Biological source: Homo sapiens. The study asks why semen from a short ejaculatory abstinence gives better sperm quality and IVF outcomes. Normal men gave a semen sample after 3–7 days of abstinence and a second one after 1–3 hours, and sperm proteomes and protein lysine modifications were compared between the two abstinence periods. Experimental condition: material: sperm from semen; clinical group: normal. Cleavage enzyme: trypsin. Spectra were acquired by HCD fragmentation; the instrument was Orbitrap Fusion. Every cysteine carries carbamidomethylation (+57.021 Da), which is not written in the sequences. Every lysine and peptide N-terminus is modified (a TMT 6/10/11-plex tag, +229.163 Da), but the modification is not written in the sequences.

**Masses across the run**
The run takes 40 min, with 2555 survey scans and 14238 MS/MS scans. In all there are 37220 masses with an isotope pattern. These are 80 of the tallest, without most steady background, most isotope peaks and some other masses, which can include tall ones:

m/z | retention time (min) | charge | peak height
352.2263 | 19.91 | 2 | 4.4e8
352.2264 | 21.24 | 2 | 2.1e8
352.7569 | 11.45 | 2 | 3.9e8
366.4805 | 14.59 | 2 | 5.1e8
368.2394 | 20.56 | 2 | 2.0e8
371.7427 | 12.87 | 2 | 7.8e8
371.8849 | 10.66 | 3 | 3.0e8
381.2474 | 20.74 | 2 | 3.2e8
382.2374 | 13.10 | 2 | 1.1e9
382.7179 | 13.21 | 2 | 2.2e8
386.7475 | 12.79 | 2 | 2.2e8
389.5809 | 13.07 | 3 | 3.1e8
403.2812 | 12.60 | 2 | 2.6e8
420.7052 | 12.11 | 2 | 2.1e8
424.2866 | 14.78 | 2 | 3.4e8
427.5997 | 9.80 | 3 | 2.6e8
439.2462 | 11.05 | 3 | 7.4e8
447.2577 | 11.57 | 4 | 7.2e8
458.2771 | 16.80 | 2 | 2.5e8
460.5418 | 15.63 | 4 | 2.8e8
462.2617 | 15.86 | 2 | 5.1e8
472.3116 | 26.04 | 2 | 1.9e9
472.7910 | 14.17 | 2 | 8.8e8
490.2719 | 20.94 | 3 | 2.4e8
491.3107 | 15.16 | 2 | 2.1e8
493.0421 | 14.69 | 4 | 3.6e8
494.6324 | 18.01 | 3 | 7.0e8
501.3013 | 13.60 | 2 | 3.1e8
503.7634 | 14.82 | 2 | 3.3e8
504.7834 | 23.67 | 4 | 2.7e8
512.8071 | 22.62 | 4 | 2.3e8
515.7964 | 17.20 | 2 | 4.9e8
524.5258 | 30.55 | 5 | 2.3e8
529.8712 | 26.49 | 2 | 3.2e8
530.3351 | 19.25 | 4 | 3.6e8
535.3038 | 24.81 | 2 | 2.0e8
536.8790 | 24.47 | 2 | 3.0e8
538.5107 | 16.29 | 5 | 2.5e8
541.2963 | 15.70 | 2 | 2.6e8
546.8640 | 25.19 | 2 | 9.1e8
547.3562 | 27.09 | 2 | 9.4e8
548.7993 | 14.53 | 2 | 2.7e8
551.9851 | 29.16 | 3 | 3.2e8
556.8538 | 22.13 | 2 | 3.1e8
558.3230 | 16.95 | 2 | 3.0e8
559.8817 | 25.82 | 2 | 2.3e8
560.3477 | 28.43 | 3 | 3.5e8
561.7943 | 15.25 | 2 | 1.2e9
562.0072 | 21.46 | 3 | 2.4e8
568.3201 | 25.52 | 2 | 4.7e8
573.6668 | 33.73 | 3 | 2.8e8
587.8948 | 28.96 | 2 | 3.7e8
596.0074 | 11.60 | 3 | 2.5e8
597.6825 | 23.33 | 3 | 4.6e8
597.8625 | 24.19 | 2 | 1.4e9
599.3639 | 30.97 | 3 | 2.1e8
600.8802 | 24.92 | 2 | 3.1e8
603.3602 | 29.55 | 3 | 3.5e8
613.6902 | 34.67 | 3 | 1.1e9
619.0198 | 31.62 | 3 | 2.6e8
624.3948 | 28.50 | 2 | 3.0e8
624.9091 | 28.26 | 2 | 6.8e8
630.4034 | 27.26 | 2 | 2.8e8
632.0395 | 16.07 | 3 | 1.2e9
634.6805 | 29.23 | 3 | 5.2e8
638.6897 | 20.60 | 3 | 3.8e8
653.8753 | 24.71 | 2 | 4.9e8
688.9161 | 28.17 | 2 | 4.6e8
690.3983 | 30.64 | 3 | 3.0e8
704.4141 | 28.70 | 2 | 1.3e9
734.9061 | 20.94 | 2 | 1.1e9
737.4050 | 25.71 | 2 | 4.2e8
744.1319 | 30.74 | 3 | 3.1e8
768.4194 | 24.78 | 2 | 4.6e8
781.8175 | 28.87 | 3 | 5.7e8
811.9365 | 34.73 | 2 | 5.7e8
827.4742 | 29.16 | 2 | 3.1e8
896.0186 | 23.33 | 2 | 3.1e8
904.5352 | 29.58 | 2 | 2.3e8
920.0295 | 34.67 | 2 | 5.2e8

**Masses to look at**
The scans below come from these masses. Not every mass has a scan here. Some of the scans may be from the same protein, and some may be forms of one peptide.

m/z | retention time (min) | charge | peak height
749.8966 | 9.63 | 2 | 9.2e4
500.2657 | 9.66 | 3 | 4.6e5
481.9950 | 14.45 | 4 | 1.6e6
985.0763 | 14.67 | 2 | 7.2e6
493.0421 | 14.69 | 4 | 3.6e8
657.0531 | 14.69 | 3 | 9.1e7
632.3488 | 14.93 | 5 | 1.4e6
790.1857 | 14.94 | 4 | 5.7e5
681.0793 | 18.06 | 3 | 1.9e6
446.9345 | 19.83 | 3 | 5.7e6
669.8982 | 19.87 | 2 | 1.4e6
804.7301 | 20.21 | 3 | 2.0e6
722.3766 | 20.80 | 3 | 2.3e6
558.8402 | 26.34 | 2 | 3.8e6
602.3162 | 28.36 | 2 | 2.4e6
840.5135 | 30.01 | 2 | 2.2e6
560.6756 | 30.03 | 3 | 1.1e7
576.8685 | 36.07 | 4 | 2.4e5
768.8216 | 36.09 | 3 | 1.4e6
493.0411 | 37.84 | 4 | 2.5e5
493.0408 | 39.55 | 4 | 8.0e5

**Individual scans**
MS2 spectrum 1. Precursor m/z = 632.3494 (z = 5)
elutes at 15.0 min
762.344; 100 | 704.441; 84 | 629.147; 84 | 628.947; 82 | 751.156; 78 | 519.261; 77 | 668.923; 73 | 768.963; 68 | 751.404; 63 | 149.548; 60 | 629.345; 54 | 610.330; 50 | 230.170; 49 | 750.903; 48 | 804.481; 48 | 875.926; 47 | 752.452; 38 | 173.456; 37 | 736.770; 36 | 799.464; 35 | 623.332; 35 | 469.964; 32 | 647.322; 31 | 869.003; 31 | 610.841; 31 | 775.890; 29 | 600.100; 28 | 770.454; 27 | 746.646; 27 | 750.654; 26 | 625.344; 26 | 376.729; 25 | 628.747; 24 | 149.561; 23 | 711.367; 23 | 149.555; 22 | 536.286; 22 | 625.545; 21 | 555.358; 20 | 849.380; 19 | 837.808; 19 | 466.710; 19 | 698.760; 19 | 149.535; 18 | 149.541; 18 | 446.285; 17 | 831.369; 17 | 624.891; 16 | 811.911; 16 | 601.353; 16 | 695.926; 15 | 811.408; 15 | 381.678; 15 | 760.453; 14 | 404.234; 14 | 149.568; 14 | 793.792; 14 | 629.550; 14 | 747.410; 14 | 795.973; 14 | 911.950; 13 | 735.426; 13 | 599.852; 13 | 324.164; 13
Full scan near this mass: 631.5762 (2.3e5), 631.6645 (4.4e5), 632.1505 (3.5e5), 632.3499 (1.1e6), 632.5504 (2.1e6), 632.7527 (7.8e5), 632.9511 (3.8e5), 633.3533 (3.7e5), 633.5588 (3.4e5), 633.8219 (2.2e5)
Fragment matches:
- y7, 752.452
- y7(2+), 376.729
- y8(2+), 555.358
- y11(2+), 668.923
- y11(3+), 446.285
- y12(2+), 704.441
- y12(3+), 469.964
- y13(2+), 768.963
- y14(2+), 804.481
- y15(2+), 869.003
- y16(3+), 698.760
- y17(3+), 736.770
- y18(3+), 770.454
- y19(3+), 799.464
- y20(3+), 837.808
- b2, 404.234
- b3, 519.261
- b4, 647.322
- b5, 762.344
- b6, 849.380
- b9(2+), 711.367
- b10(2+), 775.890
- b11(2+), 811.408
- b12(2+), 875.926
- y7-NH3, 735.426
- y10-NH3(2+), 624.891
- y12-NH3(2+), 695.926
- y13-NH3(2+), 760.453
- y14-NH3(2+), 795.973
- b6-H2O, 831.369
- prec-H2O(5+), 628.747
- prec-NH3(5+), 628.947
- internal-NKE, 601.353
- tag ion, 230.170
- prec-NH3(5+)+i, 629.147
- prec-NH3(5+)+2i, 629.345
- prec-NH3(5+)+3i, 629.550
- b11(2+)+i, 811.911
Best candidate: SSDQDSTNKEAEAAGVKPAGVRPR
ID confidence: 99%
Lower-ranked matches: none
Protein: Ankyrin repeat and SAM domain-containing protein 1A (ANKS1A, Q92625)

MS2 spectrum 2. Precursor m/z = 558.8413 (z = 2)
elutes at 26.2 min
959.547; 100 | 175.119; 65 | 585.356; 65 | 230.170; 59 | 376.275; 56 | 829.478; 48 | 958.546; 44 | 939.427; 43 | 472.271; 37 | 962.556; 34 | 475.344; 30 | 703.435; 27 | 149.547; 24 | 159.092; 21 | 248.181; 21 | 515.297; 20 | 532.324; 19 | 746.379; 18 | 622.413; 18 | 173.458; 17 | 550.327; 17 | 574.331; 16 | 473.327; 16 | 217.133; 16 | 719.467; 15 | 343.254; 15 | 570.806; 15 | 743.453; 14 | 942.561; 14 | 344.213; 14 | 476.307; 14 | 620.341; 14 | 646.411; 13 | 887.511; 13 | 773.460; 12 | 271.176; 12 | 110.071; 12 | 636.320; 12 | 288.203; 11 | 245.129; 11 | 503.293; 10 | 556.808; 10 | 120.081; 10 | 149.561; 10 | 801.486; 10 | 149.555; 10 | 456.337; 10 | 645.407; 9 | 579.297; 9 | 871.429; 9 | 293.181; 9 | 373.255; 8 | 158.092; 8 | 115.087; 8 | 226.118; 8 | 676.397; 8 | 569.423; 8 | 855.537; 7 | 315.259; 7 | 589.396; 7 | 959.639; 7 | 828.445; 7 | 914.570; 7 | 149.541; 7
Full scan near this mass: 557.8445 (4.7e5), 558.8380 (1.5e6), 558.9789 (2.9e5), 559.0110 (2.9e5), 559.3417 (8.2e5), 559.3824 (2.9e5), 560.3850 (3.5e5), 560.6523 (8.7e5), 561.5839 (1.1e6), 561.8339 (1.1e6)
Fragment matches:
- y1, 175.119
- y2, 288.203
- y4, 532.324
- y5, 645.407
- y6, 773.460
- b1, 344.213
- b2, 472.271
- b3, 585.356
- b5, 829.478
- b6, 942.561
- y1-NH3, 158.092
- y2-NH3, 271.176
- y4-NH3, 515.297
- a5, 801.486
- a6, 914.570
- prec-NH3(2+), 550.327
- imm F, 120.081
- tag ion, 230.170
Best candidate: NQLPFLR
ID confidence: 98%
Lower-ranked matches: none
Protein: Unconventional myosin-Vb (MYO5B, Q9ULV0)

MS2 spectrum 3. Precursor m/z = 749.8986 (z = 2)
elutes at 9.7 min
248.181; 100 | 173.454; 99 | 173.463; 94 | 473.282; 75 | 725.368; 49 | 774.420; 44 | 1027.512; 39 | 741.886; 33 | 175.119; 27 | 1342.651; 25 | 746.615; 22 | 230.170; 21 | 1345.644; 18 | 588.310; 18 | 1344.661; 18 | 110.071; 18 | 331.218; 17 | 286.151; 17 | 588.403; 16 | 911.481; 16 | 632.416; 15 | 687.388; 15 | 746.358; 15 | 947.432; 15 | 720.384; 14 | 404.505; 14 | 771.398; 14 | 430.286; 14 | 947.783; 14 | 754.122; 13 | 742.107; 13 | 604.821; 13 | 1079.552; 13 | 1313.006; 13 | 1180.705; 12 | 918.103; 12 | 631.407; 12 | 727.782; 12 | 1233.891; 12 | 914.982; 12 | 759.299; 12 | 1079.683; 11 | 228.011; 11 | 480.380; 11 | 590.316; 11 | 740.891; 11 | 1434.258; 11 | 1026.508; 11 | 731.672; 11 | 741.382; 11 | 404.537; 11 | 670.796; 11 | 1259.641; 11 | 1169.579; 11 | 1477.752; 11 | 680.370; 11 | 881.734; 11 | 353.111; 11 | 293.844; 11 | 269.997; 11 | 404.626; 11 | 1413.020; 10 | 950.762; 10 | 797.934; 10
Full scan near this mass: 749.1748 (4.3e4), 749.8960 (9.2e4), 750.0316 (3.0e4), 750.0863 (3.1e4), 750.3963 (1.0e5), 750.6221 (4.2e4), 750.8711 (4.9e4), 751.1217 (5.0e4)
Fragment matches:
- y1, 175.119
- y4, 473.282
- y5, 588.310
- y6, 725.368
- b1, 331.218
- b2, 430.286
- b5, 774.420
- b6, 911.481
- b7, 1026.508
- y2-NH3, 286.151
- prec-H2O(2+), 740.891
- prec-NH3(2+), 741.382
- imm H, 110.071
- tag ion, 230.170
Best candidate: TVQTDHN(+0.98)AVQR
ID confidence: 99%
Lower-ranked matches: none
Protein: AP-1 complex subunit gamma-1 (AP1G1, O43747)

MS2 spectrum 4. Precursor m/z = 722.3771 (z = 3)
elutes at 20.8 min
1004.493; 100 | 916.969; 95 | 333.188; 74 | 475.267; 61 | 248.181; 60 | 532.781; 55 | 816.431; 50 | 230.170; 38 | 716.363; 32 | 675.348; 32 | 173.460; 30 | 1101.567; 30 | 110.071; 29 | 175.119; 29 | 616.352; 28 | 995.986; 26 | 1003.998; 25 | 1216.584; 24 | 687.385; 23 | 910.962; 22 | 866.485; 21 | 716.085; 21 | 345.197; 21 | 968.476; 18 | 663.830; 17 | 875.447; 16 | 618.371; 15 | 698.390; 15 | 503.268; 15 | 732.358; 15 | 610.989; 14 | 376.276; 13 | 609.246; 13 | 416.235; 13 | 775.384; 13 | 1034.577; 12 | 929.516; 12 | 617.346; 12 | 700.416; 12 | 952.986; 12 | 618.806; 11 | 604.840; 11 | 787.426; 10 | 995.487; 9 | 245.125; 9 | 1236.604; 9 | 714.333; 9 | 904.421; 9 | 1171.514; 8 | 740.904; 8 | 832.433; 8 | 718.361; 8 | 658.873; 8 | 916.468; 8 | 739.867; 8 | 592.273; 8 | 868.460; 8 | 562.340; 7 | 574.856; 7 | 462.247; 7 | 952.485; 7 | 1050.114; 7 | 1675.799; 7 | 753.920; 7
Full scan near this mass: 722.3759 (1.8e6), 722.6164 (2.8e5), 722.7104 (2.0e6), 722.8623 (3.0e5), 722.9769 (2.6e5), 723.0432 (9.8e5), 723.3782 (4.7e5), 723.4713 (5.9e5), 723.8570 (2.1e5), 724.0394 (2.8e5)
Fragment matches:
- y1, 175.119
- y3, 333.188
- y6, 592.273
- y7(2+), 475.267
- y8(2+), 532.781
- y10, 1236.604
- y10(2+), 618.806
- y11(2+), 675.348
- y12(2+), 739.867
- y13(2+), 775.384
- y15(2+), 875.447
- y16(2+), 910.962
- b1, 345.197
- b2, 416.235
- b3, 503.268
- b4, 616.352
- b5, 687.385
- b6, 816.431
- b7, 929.516
- b9, 1101.567
- b10, 1216.584
- b11(2+), 787.426
- b14(2+), 916.969
- b15(2+), 952.485
- y2-NH3, 245.125
- prec-H2O(3+), 716.363
- internal-DKSG, 617.346
- tag ion, 230.170
- b15(2+)+i, 952.986
Best candidate: DASLAELGDDKSGDASR
ID confidence: 99%
Lower-ranked matches: none
Protein: A-kinase anchor protein 3 (AKAP3, O75969)

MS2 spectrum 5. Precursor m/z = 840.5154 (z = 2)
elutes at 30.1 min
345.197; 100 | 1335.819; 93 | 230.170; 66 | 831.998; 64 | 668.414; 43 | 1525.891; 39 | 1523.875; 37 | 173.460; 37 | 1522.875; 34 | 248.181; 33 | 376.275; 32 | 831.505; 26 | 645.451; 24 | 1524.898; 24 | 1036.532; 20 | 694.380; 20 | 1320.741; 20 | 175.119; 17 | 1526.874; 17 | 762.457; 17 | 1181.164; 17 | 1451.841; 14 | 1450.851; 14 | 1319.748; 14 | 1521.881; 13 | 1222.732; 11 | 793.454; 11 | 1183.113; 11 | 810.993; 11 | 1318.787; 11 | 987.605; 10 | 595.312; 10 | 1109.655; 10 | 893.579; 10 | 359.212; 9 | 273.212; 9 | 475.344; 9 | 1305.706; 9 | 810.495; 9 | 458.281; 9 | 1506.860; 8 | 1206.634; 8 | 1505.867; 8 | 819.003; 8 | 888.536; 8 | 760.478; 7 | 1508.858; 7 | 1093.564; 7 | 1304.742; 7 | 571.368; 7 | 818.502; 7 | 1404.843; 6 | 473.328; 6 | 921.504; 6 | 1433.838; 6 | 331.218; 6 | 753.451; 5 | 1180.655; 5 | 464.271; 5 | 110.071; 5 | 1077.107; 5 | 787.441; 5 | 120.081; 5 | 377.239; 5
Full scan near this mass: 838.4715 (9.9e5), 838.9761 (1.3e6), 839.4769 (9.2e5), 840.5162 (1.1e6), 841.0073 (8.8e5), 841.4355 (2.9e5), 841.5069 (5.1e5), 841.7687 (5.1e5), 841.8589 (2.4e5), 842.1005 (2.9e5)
Fragment matches:
- y1, 175.119
- y5, 893.579
- y7, 1109.655
- y8, 1222.732
- y9, 1335.819
- y9(2+), 668.414
- b1, 345.197
- b2, 458.281
- b3, 571.368
- b5, 787.441
- b9(2+), 753.451
- y9-NH3, 1318.787
- prec-H2O(2+), 831.505
- prec-NH3(2+), 831.998
- imm F, 120.081
- tag ion, 230.170
Best candidate: N(+0.98)LLSETIFKR
ID confidence: 90%
Lower-ranked matches: none
Protein: A-kinase anchor protein 3 (AKAP3, O75969)

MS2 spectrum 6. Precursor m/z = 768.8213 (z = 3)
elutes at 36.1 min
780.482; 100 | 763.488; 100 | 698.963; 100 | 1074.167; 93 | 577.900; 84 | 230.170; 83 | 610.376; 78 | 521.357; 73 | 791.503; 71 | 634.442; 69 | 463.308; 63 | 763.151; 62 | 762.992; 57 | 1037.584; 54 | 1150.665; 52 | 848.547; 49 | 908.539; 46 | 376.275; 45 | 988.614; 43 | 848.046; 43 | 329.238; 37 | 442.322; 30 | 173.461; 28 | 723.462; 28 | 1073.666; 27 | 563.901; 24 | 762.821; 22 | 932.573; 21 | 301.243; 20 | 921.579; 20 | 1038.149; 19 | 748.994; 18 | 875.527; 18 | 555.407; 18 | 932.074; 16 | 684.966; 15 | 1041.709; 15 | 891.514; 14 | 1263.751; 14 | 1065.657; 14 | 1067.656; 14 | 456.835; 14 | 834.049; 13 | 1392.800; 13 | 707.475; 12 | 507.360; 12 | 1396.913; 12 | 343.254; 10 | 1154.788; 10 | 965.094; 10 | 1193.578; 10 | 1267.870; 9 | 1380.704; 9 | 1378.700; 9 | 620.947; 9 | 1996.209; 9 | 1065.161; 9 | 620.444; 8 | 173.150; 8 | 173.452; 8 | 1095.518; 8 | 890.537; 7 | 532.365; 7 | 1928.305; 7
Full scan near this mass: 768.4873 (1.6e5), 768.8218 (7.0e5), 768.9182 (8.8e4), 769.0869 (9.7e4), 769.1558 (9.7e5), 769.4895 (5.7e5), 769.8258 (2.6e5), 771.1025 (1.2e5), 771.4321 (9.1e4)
Fragment matches:
- y1, 376.275
- y2, 463.308
- y3, 610.376
- y4, 723.462
- y5, 780.482
- y6, 908.539
- y7, 1037.584
- y8, 1150.665
- y9, 1263.751
- y10, 1392.800
- y11(2+), 875.527
- y12(2+), 932.074
- y13(2+), 988.614
- b1, 329.238
- b2, 442.322
- b3, 555.407
- b4(2+), 456.835
- b5, 1041.709
- b5(2+), 521.357
- b6, 1154.788
- b6(2+), 577.900
- b7, 1267.870
- b7(2+), 634.442
- b8, 1396.913
- b8(2+), 698.963
- b9(2+), 762.992
- b10(2+), 791.503
- b11(2+), 848.046
- b12(2+), 921.579
- b13(2+), 965.094
- y6-H2O, 890.537
- y6-NH3, 891.514
- a1, 301.243
- prec-H2O(3+), 762.821
- prec-NH3(3+), 763.151
- tag ion, 230.170
- prec-NH3(3+)+i, 763.488
- b11(2+)+i, 848.547
- y12(2+)+i, 932.573
Best candidate: VLLKEILEQGLFSK
ID confidence: 99%
Lower-ranked matches: none
Protein: Protein HTATIP2 (HTATIP2, Q9BUP3)

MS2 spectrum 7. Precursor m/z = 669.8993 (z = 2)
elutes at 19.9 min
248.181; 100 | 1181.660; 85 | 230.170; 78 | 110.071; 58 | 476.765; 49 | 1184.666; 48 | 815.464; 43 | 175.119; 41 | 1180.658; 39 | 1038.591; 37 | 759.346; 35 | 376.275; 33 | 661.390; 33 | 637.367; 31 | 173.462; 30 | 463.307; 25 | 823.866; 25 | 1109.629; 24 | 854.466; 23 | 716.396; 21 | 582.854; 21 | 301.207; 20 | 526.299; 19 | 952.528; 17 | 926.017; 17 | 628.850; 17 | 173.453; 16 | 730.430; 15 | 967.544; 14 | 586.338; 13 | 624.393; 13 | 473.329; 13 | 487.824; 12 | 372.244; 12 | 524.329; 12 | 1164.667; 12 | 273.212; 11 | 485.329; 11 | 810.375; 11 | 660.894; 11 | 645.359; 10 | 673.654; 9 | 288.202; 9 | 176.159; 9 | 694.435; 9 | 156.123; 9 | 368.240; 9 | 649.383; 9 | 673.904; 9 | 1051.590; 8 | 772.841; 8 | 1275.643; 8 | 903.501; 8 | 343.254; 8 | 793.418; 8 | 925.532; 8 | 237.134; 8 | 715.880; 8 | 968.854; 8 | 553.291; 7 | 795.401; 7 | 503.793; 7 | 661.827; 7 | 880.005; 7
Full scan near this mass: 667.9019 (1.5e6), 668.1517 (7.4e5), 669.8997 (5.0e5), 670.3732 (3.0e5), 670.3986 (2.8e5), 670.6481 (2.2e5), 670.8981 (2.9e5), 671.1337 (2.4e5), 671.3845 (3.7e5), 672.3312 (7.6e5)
Fragment matches:
- y1, 175.119
- y2, 288.202
- y4, 524.329
- y6, 694.435
- y7, 854.466
- y8, 967.544
- y9, 1038.591
- b1, 301.207
- b2, 372.244
- b3, 485.329
- b4, 645.359
- b5, 716.396
- b6, 815.464
- b7, 952.528
- b7(2+), 476.765
- b8, 1051.590
- b8(2+), 526.299
- b9, 1164.667
- a1, 273.212
- prec-H2O(2+), 660.894
- prec-NH3(2+), 661.390
- imm H, 110.071
- tag ion, 230.170
Best candidate: AALCAVHVIR
ID confidence: 99%
Lower-ranked matches: none
Protein: AP-1 complex subunit gamma-1 (AP1G1, O43747)

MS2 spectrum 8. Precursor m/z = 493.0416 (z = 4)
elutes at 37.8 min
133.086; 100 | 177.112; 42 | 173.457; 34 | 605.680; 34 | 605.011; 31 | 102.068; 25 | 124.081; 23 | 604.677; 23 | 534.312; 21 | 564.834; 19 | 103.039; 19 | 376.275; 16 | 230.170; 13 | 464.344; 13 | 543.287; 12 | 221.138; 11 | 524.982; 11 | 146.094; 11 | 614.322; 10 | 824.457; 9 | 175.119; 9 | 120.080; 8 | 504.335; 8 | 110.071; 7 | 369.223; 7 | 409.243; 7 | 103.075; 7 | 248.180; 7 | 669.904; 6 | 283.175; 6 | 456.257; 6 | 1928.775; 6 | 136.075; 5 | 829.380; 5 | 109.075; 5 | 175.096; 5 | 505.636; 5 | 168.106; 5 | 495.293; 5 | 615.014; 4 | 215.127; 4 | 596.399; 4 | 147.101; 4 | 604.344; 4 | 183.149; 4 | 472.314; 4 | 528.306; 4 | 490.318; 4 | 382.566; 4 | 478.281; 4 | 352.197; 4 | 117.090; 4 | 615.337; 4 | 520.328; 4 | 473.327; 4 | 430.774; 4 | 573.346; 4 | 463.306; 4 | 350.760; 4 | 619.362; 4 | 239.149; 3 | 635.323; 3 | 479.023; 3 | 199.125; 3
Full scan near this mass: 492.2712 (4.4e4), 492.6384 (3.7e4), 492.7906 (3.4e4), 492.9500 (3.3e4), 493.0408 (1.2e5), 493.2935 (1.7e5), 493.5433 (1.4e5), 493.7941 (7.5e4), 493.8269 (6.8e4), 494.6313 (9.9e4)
Fragment matches:
- y1, 175.119
- y3, 369.223
- y4, 456.257
- y5, 543.287
- y6, 614.322
- y8, 824.457
- y11(2+), 635.323
- b2(2+), 350.760
- b3(2+), 430.774
- b4(2+), 495.293
- b5(2+), 573.346
- b5(3+), 382.566
- b10(3+), 534.312
- y3-NH3, 352.197
- b5-NH3(2+), 564.834
- b7-NH3(2+), 669.904
- tag ion, 230.170
Best candidate: KLCERPLASSPPR
ID confidence: 99%
Lower-ranked matches: none
Protein: A-kinase anchor protein 3 (AKAP3, O75969)

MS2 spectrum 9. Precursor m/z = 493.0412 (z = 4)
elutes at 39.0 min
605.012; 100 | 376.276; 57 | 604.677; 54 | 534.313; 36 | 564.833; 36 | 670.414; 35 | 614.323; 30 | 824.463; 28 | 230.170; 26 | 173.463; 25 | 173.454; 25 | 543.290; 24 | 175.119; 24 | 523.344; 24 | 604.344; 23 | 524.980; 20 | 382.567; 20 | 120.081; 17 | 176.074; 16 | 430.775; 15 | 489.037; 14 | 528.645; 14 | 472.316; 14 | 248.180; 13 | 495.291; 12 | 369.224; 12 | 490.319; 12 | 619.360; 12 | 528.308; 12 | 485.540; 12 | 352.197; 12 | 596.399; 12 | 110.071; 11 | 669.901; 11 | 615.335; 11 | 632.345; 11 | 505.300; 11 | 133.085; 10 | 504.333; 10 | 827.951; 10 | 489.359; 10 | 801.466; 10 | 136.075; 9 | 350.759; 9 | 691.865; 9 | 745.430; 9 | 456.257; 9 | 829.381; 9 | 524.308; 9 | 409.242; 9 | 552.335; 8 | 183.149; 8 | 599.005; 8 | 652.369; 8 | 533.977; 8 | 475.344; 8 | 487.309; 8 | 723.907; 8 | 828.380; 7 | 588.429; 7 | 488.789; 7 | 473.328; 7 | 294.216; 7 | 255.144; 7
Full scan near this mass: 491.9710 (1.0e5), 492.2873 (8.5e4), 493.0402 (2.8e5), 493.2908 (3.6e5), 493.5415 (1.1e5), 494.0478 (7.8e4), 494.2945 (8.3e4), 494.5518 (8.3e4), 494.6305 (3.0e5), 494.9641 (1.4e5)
The same precursor as scan 8. Recurring here: scan 8's b5(3+), b10(3+), y1, y3, y4, y5, y6 and y8.
Fragment matches:
- y1, 175.119
- y3, 369.224
- y4, 456.257
- y5, 543.290
- y6, 614.323
- y8, 824.463
- y12(2+), 691.865
- b1(2+), 294.216
- b2(2+), 350.759
- b3(2+), 430.775
- b4(2+), 495.291
- b5(3+), 382.567
- b9(3+), 505.300
- b10(3+), 534.313
- y2-NH3, 255.144
- y3-NH3, 352.197
- b5-NH3(2+), 564.833
- b7-NH3(2+), 669.901
- prec-NH3(4+), 488.789
- tag ion, 230.170
- prec-NH3(4+)+i, 489.037
Best candidate: KLCERPLASSPPR
ID confidence: 99%
Lower-ranked matches: none
Protein: A-kinase anchor protein 3 (AKAP3, O75969)

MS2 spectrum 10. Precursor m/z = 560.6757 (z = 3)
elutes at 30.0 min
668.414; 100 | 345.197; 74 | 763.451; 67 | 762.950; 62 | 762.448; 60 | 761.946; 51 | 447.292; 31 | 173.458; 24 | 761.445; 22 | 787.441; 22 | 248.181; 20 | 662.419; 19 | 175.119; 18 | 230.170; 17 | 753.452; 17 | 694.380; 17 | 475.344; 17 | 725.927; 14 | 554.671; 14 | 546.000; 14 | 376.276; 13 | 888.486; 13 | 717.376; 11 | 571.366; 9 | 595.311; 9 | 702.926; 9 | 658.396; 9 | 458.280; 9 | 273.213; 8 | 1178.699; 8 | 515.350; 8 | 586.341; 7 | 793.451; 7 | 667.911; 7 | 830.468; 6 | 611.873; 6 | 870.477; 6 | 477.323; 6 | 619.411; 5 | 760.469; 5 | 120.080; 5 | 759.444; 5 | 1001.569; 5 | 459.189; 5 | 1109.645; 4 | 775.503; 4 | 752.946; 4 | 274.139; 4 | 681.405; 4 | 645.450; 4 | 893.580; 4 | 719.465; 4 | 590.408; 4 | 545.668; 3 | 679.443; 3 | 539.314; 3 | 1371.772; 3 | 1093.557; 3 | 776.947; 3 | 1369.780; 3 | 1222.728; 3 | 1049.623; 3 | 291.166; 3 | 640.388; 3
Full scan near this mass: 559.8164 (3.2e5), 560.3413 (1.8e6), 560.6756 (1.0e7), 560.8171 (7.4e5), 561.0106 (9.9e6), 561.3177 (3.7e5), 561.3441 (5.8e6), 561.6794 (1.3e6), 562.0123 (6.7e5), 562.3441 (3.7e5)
The same neutral mass as scan 5, at another charge and at about the same time. The peaks in common include that scan's b3, b5, b9(2+), y1, y5, y7, y8 and y9(2+).
Fragment matches:
- y1, 175.119
- y3, 679.443
- y5, 893.580
- y5(2+), 447.292
- y7, 1109.645
- y8, 1222.728
- y8(2+), 611.873
- y9(2+), 668.414
- b1, 345.197
- b2, 458.280
- b3, 571.366
- b4, 658.396
- b5, 787.441
- b6, 888.486
- b7, 1001.569
- b9(2+), 753.452
- y2-NH3, 515.350
- y3-NH3, 662.419
- y4-NH3, 775.503
- b4-H2O, 640.388
- b6-H2O, 870.477
- a5, 759.444
- prec-H2O(3+), 554.671
- internal-TIFK, 719.465
- imm F, 120.080
- tag ion, 230.170
Best candidate: N(+0.98)LLSETIFKR
ID confidence: 99%
Lower-ranked matches: none
Protein: A-kinase anchor protein 3 (AKAP3, O75969)

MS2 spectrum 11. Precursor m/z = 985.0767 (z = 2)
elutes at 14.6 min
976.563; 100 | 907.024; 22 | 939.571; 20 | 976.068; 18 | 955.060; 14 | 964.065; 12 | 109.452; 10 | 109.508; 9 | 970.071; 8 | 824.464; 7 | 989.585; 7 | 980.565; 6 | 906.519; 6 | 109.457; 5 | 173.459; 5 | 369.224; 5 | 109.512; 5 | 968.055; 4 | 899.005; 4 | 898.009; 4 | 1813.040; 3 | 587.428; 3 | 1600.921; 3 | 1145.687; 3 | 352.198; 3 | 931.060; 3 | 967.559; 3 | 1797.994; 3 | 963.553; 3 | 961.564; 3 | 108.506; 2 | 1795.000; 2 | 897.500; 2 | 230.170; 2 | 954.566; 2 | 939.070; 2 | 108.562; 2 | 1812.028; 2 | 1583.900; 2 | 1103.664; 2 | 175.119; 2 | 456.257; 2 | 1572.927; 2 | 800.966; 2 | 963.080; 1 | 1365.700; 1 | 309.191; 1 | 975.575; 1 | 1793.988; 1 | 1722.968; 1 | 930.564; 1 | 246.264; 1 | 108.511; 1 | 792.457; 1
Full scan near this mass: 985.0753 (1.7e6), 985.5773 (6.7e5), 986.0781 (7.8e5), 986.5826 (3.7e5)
Same neutral mass as scan 8, at another charge, but 23 min earlier. Recurring here: that scan's y1, y3, y4 and y8.
Fragment matches:
- y1, 175.119
- y3, 369.224
- y4, 456.257
- y8, 824.464
- y9, 980.565
- b1, 587.428
- b4, 989.585
- b5, 1145.687
- b10, 1600.921
- b10(2+), 800.966
- y3-NH3, 352.198
- y12-NH3, 1365.700
- b10-NH3, 1583.900
- b10-NH3(2+), 792.457
- a10, 1572.927
- prec-H2O(2+), 976.068
- prec-NH3(2+), 976.563
- tag ion, 230.170
Best candidate: KLCERPLASSPPR
ID confidence: 99%
Lower-ranked matches: none
Protein: A-kinase anchor protein 3 (AKAP3, O75969)

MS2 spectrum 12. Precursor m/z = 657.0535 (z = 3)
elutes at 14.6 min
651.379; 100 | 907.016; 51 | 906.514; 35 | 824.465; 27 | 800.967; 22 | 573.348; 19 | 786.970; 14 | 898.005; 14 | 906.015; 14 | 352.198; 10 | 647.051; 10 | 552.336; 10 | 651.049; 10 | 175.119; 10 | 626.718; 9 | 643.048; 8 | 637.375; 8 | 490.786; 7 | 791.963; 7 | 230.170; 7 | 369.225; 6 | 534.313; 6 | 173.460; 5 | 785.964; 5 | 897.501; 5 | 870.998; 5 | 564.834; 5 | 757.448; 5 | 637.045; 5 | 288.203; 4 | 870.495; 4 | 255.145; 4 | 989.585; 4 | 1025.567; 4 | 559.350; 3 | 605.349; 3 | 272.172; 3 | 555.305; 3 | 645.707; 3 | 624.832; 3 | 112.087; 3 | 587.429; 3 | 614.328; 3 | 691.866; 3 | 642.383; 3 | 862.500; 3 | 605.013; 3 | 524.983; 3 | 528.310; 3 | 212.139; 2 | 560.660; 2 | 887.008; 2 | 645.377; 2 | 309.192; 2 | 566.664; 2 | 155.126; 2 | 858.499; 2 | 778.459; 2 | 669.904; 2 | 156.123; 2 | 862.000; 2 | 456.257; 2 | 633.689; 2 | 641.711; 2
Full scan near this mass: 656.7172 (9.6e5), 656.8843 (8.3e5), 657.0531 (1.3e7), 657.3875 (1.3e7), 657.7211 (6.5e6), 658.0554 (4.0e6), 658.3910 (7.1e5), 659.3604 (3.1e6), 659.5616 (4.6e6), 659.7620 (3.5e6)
The same neutral mass as scan 11, at another charge and at about the same time. The peaks in common include scan 11's b1, b4, b10(2+), y1, y3, y4 and y8.
Fragment matches:
- y1, 175.119
- y2, 272.172
- y3, 369.225
- y4, 456.257
- y6, 614.328
- y8, 824.465
- y9(2+), 490.786
- y10(2+), 555.305
- y12(2+), 691.866
- b1, 587.429
- b4, 989.585
- b5(2+), 573.348
- b9(2+), 757.448
- b10(2+), 800.967
- y2-NH3, 255.145
- y3-NH3, 352.198
- b5-NH3(2+), 564.834
- b7-NH3(2+), 669.904
- b10-H2O(2+), 791.963
- prec-H2O(3+), 651.049
- prec-NH3(3+), 651.379
- imm R-NH3, 112.087
- tag ion, 230.170
Best candidate: KLCERPLASSPPR
ID confidence: 99%
Lower-ranked matches: none
Protein: A-kinase anchor protein 3 (AKAP3, O75969)

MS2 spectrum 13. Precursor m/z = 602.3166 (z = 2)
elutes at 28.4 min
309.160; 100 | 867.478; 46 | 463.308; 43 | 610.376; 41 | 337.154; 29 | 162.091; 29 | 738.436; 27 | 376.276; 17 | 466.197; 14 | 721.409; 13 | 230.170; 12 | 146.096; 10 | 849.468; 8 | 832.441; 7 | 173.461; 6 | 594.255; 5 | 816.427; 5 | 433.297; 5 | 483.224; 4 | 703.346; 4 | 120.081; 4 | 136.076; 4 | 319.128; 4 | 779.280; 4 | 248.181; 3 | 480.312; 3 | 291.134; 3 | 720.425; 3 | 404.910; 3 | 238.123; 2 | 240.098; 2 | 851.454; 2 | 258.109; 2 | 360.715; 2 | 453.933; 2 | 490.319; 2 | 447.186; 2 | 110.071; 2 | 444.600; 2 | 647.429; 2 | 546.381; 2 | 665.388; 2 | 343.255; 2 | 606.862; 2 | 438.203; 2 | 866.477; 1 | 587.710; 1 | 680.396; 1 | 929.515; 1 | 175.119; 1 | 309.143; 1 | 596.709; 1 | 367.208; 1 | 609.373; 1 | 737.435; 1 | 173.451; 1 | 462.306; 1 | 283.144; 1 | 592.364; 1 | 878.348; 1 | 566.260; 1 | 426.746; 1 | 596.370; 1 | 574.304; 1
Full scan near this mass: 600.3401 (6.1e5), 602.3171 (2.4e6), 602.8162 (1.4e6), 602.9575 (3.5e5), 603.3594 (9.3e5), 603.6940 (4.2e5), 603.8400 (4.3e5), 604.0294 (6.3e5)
Fragment matches: no ion series assigned
Best candidate: no reliable match

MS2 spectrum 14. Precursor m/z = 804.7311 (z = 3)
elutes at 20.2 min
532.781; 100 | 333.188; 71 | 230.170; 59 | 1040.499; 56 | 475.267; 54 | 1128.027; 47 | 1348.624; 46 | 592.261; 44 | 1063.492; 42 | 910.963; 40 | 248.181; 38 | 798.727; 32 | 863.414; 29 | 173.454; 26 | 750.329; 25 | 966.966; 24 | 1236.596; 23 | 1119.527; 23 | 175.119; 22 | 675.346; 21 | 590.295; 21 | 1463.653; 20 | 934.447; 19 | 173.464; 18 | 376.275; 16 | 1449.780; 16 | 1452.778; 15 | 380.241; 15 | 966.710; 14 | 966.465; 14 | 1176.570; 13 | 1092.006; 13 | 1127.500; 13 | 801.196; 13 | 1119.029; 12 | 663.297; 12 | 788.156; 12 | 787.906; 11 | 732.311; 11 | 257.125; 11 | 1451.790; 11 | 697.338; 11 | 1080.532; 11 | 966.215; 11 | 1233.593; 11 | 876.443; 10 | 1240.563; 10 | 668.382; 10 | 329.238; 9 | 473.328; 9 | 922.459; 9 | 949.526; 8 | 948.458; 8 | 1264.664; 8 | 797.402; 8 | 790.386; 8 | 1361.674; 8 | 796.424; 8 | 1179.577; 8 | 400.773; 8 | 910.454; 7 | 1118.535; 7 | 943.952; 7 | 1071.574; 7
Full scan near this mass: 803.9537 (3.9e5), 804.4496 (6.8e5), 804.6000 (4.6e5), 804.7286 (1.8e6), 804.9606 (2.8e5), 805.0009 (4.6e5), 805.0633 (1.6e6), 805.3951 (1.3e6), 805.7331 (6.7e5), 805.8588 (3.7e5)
Against scan 4, this peptide measures about 247.06 Da heavier. Shared peaks include scan 4's y1, y3, y7(2+), y8(2+), y10 and y11(2+). Moved by the same mass: scan 4's b1 to 592.261 (b3 here), b2 to 663.297 (b4 here), b3 to 750.329 (b5 here), b4 to 863.414 (b6 here), b5 to 934.447 (b7 here).
Fragment matches:
- y1, 175.119
- y3, 333.188
- y7, 949.526
- y7(2+), 475.267
- y8(2+), 532.781
- y9, 1179.577
- y9(2+), 590.295
- y10, 1236.596
- y11(2+), 675.346
- b3, 592.261
- b4, 663.297
- b5, 750.329
- b6, 863.414
- b7, 934.447
- b8, 1063.492
- b9, 1176.570
- b10, 1233.593
- b11, 1348.624
- b12, 1463.653
- b13(2+), 910.963
- b16(2+), 1040.499
- b18(2+), 1119.527
- b5-H2O, 732.311
- prec-H2O(3+), 798.727
- tag ion, 230.170
Best candidate: SCDASLAELGDDKSGDASR
ID confidence: 99%
Lower-ranked matches: none
Protein: A-kinase anchor protein 3 (AKAP3, O75969)

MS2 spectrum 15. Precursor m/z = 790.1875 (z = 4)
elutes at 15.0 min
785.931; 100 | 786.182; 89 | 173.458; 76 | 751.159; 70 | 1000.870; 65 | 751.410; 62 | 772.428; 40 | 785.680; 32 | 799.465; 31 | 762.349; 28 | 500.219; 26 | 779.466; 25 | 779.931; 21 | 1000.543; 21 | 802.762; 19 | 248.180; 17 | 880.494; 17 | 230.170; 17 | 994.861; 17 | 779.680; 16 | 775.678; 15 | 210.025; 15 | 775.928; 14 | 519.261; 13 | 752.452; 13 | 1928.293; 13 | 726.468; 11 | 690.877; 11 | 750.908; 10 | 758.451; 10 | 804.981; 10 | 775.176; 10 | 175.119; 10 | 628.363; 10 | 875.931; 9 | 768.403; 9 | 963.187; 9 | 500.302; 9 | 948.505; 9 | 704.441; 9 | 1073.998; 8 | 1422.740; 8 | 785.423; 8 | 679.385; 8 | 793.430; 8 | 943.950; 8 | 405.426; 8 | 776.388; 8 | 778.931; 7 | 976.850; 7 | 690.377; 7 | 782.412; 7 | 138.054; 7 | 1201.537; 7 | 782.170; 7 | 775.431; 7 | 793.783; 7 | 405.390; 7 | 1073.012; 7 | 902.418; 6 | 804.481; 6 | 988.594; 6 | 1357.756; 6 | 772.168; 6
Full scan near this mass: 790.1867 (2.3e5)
Same neutral mass as scan 1, at another charge and at about the same time. The peaks in common include that scan's b3, b5, b12(2+), y7, y12(2+), y14(2+) and y19(3+).
Fragment matches:
- y1, 175.119
- y7, 752.452
- y12(2+), 704.441
- y14(2+), 804.481
- y19(3+), 799.465
- y21(3+), 880.494
- b3, 519.261
- b5, 762.349
- b12(2+), 875.931
- b17(3+), 802.762
- prec-H2O(4+), 785.680
- prec-NH3(4+), 785.931
- tag ion, 230.170
- prec-NH3(4+)+i, 786.182
- y14(2+)+i, 804.981
Best candidate: SSDQDSTNKEAEAAGVKPAGVRPR
ID confidence: 90%
Lower-ranked matches: none
Protein: Ankyrin repeat and SAM domain-containing protein 1A (ANKS1A, Q92625)

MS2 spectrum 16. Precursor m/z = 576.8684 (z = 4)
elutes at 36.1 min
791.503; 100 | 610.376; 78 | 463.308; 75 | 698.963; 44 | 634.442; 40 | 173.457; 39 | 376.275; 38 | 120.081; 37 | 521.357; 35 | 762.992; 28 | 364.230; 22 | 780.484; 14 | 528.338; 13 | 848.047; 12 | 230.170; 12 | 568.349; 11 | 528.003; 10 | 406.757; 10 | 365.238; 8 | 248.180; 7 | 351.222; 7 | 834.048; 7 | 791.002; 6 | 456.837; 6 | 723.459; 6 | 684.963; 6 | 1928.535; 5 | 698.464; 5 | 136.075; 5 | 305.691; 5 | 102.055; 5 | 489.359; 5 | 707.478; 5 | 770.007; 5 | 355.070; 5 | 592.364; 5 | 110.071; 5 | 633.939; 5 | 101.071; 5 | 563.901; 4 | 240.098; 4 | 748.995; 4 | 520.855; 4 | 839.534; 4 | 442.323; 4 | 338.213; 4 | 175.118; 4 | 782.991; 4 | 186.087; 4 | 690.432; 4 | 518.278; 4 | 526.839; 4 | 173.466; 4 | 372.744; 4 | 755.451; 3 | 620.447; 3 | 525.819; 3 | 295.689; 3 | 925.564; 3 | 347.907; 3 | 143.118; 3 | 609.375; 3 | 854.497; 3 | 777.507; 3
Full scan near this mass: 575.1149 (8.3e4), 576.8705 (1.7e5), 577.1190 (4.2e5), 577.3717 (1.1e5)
Same neutral mass as scan 6, at another charge and at about the same time. The peaks in common include that scan's b9(2+), b10(2+), b11(2+), y1, y2, y3, y4 and y5.
Fragment matches:
- y1, 376.275
- y2, 463.308
- y3, 610.376
- y3(2+), 305.691
- y4, 723.459
- y5, 780.484
- b2, 442.323
- b4(2+), 456.837
- b5(2+), 521.357
- b7(2+), 634.442
- b8(2+), 698.963
- b9(2+), 762.992
- b10(2+), 791.503
- b11(2+), 848.047
- y3-H2O, 592.364
- b10-NH3(2+), 782.991
- b11-NH3(2+), 839.534
- internal-QG, 186.087
- imm Q, 101.071
- imm E, 102.055
- imm F, 120.081
- tag ion, 230.170
Best candidate: VLLKEILEQGLFSK
ID confidence: 99%
Lower-ranked matches: none
Protein: Protein HTATIP2 (HTATIP2, Q9BUP3)

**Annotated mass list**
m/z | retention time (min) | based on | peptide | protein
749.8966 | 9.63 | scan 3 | TVQTDHN(+0.98)AVQR | AP1G1
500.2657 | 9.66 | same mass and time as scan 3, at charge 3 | TVQTDHN(+0.98)AVQR | AP1G1
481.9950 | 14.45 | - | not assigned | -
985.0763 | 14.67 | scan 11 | KLCERPLASSPPR | AKAP3
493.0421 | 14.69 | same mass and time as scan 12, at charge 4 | KLCERPLASSPPR | AKAP3
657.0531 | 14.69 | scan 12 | KLCERPLASSPPR | AKAP3
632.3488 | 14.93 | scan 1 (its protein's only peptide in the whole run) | SSDQDSTNKEAEAAGVKPAGVRPR | ANKS1A (rests on one peptide)
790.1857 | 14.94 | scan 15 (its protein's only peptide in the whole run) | SSDQDSTNKEAEAAGVKPAGVRPR | ANKS1A (rests on one peptide)
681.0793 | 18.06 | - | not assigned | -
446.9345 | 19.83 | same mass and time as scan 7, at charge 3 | AALCAVHVIR | AP1G1
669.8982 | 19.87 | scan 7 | AALCAVHVIR | AP1G1
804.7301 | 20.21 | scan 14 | SCDASLAELGDDKSGDASR | AKAP3
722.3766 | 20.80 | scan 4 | DASLAELGDDKSGDASR | AKAP3
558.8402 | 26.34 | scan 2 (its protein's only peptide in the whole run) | NQLPFLR | MYO5B (rests on one peptide)
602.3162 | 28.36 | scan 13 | not assigned | -
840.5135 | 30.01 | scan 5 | N(+0.98)LLSETIFKR | AKAP3
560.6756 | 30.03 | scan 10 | N(+0.98)LLSETIFKR | AKAP3
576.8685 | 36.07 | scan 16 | VLLKEILEQGLFSK | HTATIP2
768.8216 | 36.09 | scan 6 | VLLKEILEQGLFSK | HTATIP2
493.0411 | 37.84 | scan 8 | KLCERPLASSPPR | AKAP3
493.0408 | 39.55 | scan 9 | KLCERPLASSPPR | AKAP3

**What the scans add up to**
- Scans 3 and 7: 2 peptides of AP-1 complex subunit gamma-1 (AP1G1, O43747). These scans cover residues 157-166 and 335-345 of its 822 residues.
- Scans 4, 5, 8, 9, 10, 11, 12 and 14: 4 peptides of A-kinase anchor protein 3 (AKAP3, O75969). These scans cover residues 600-609, 627-639 and 687-705 of its 853 residues.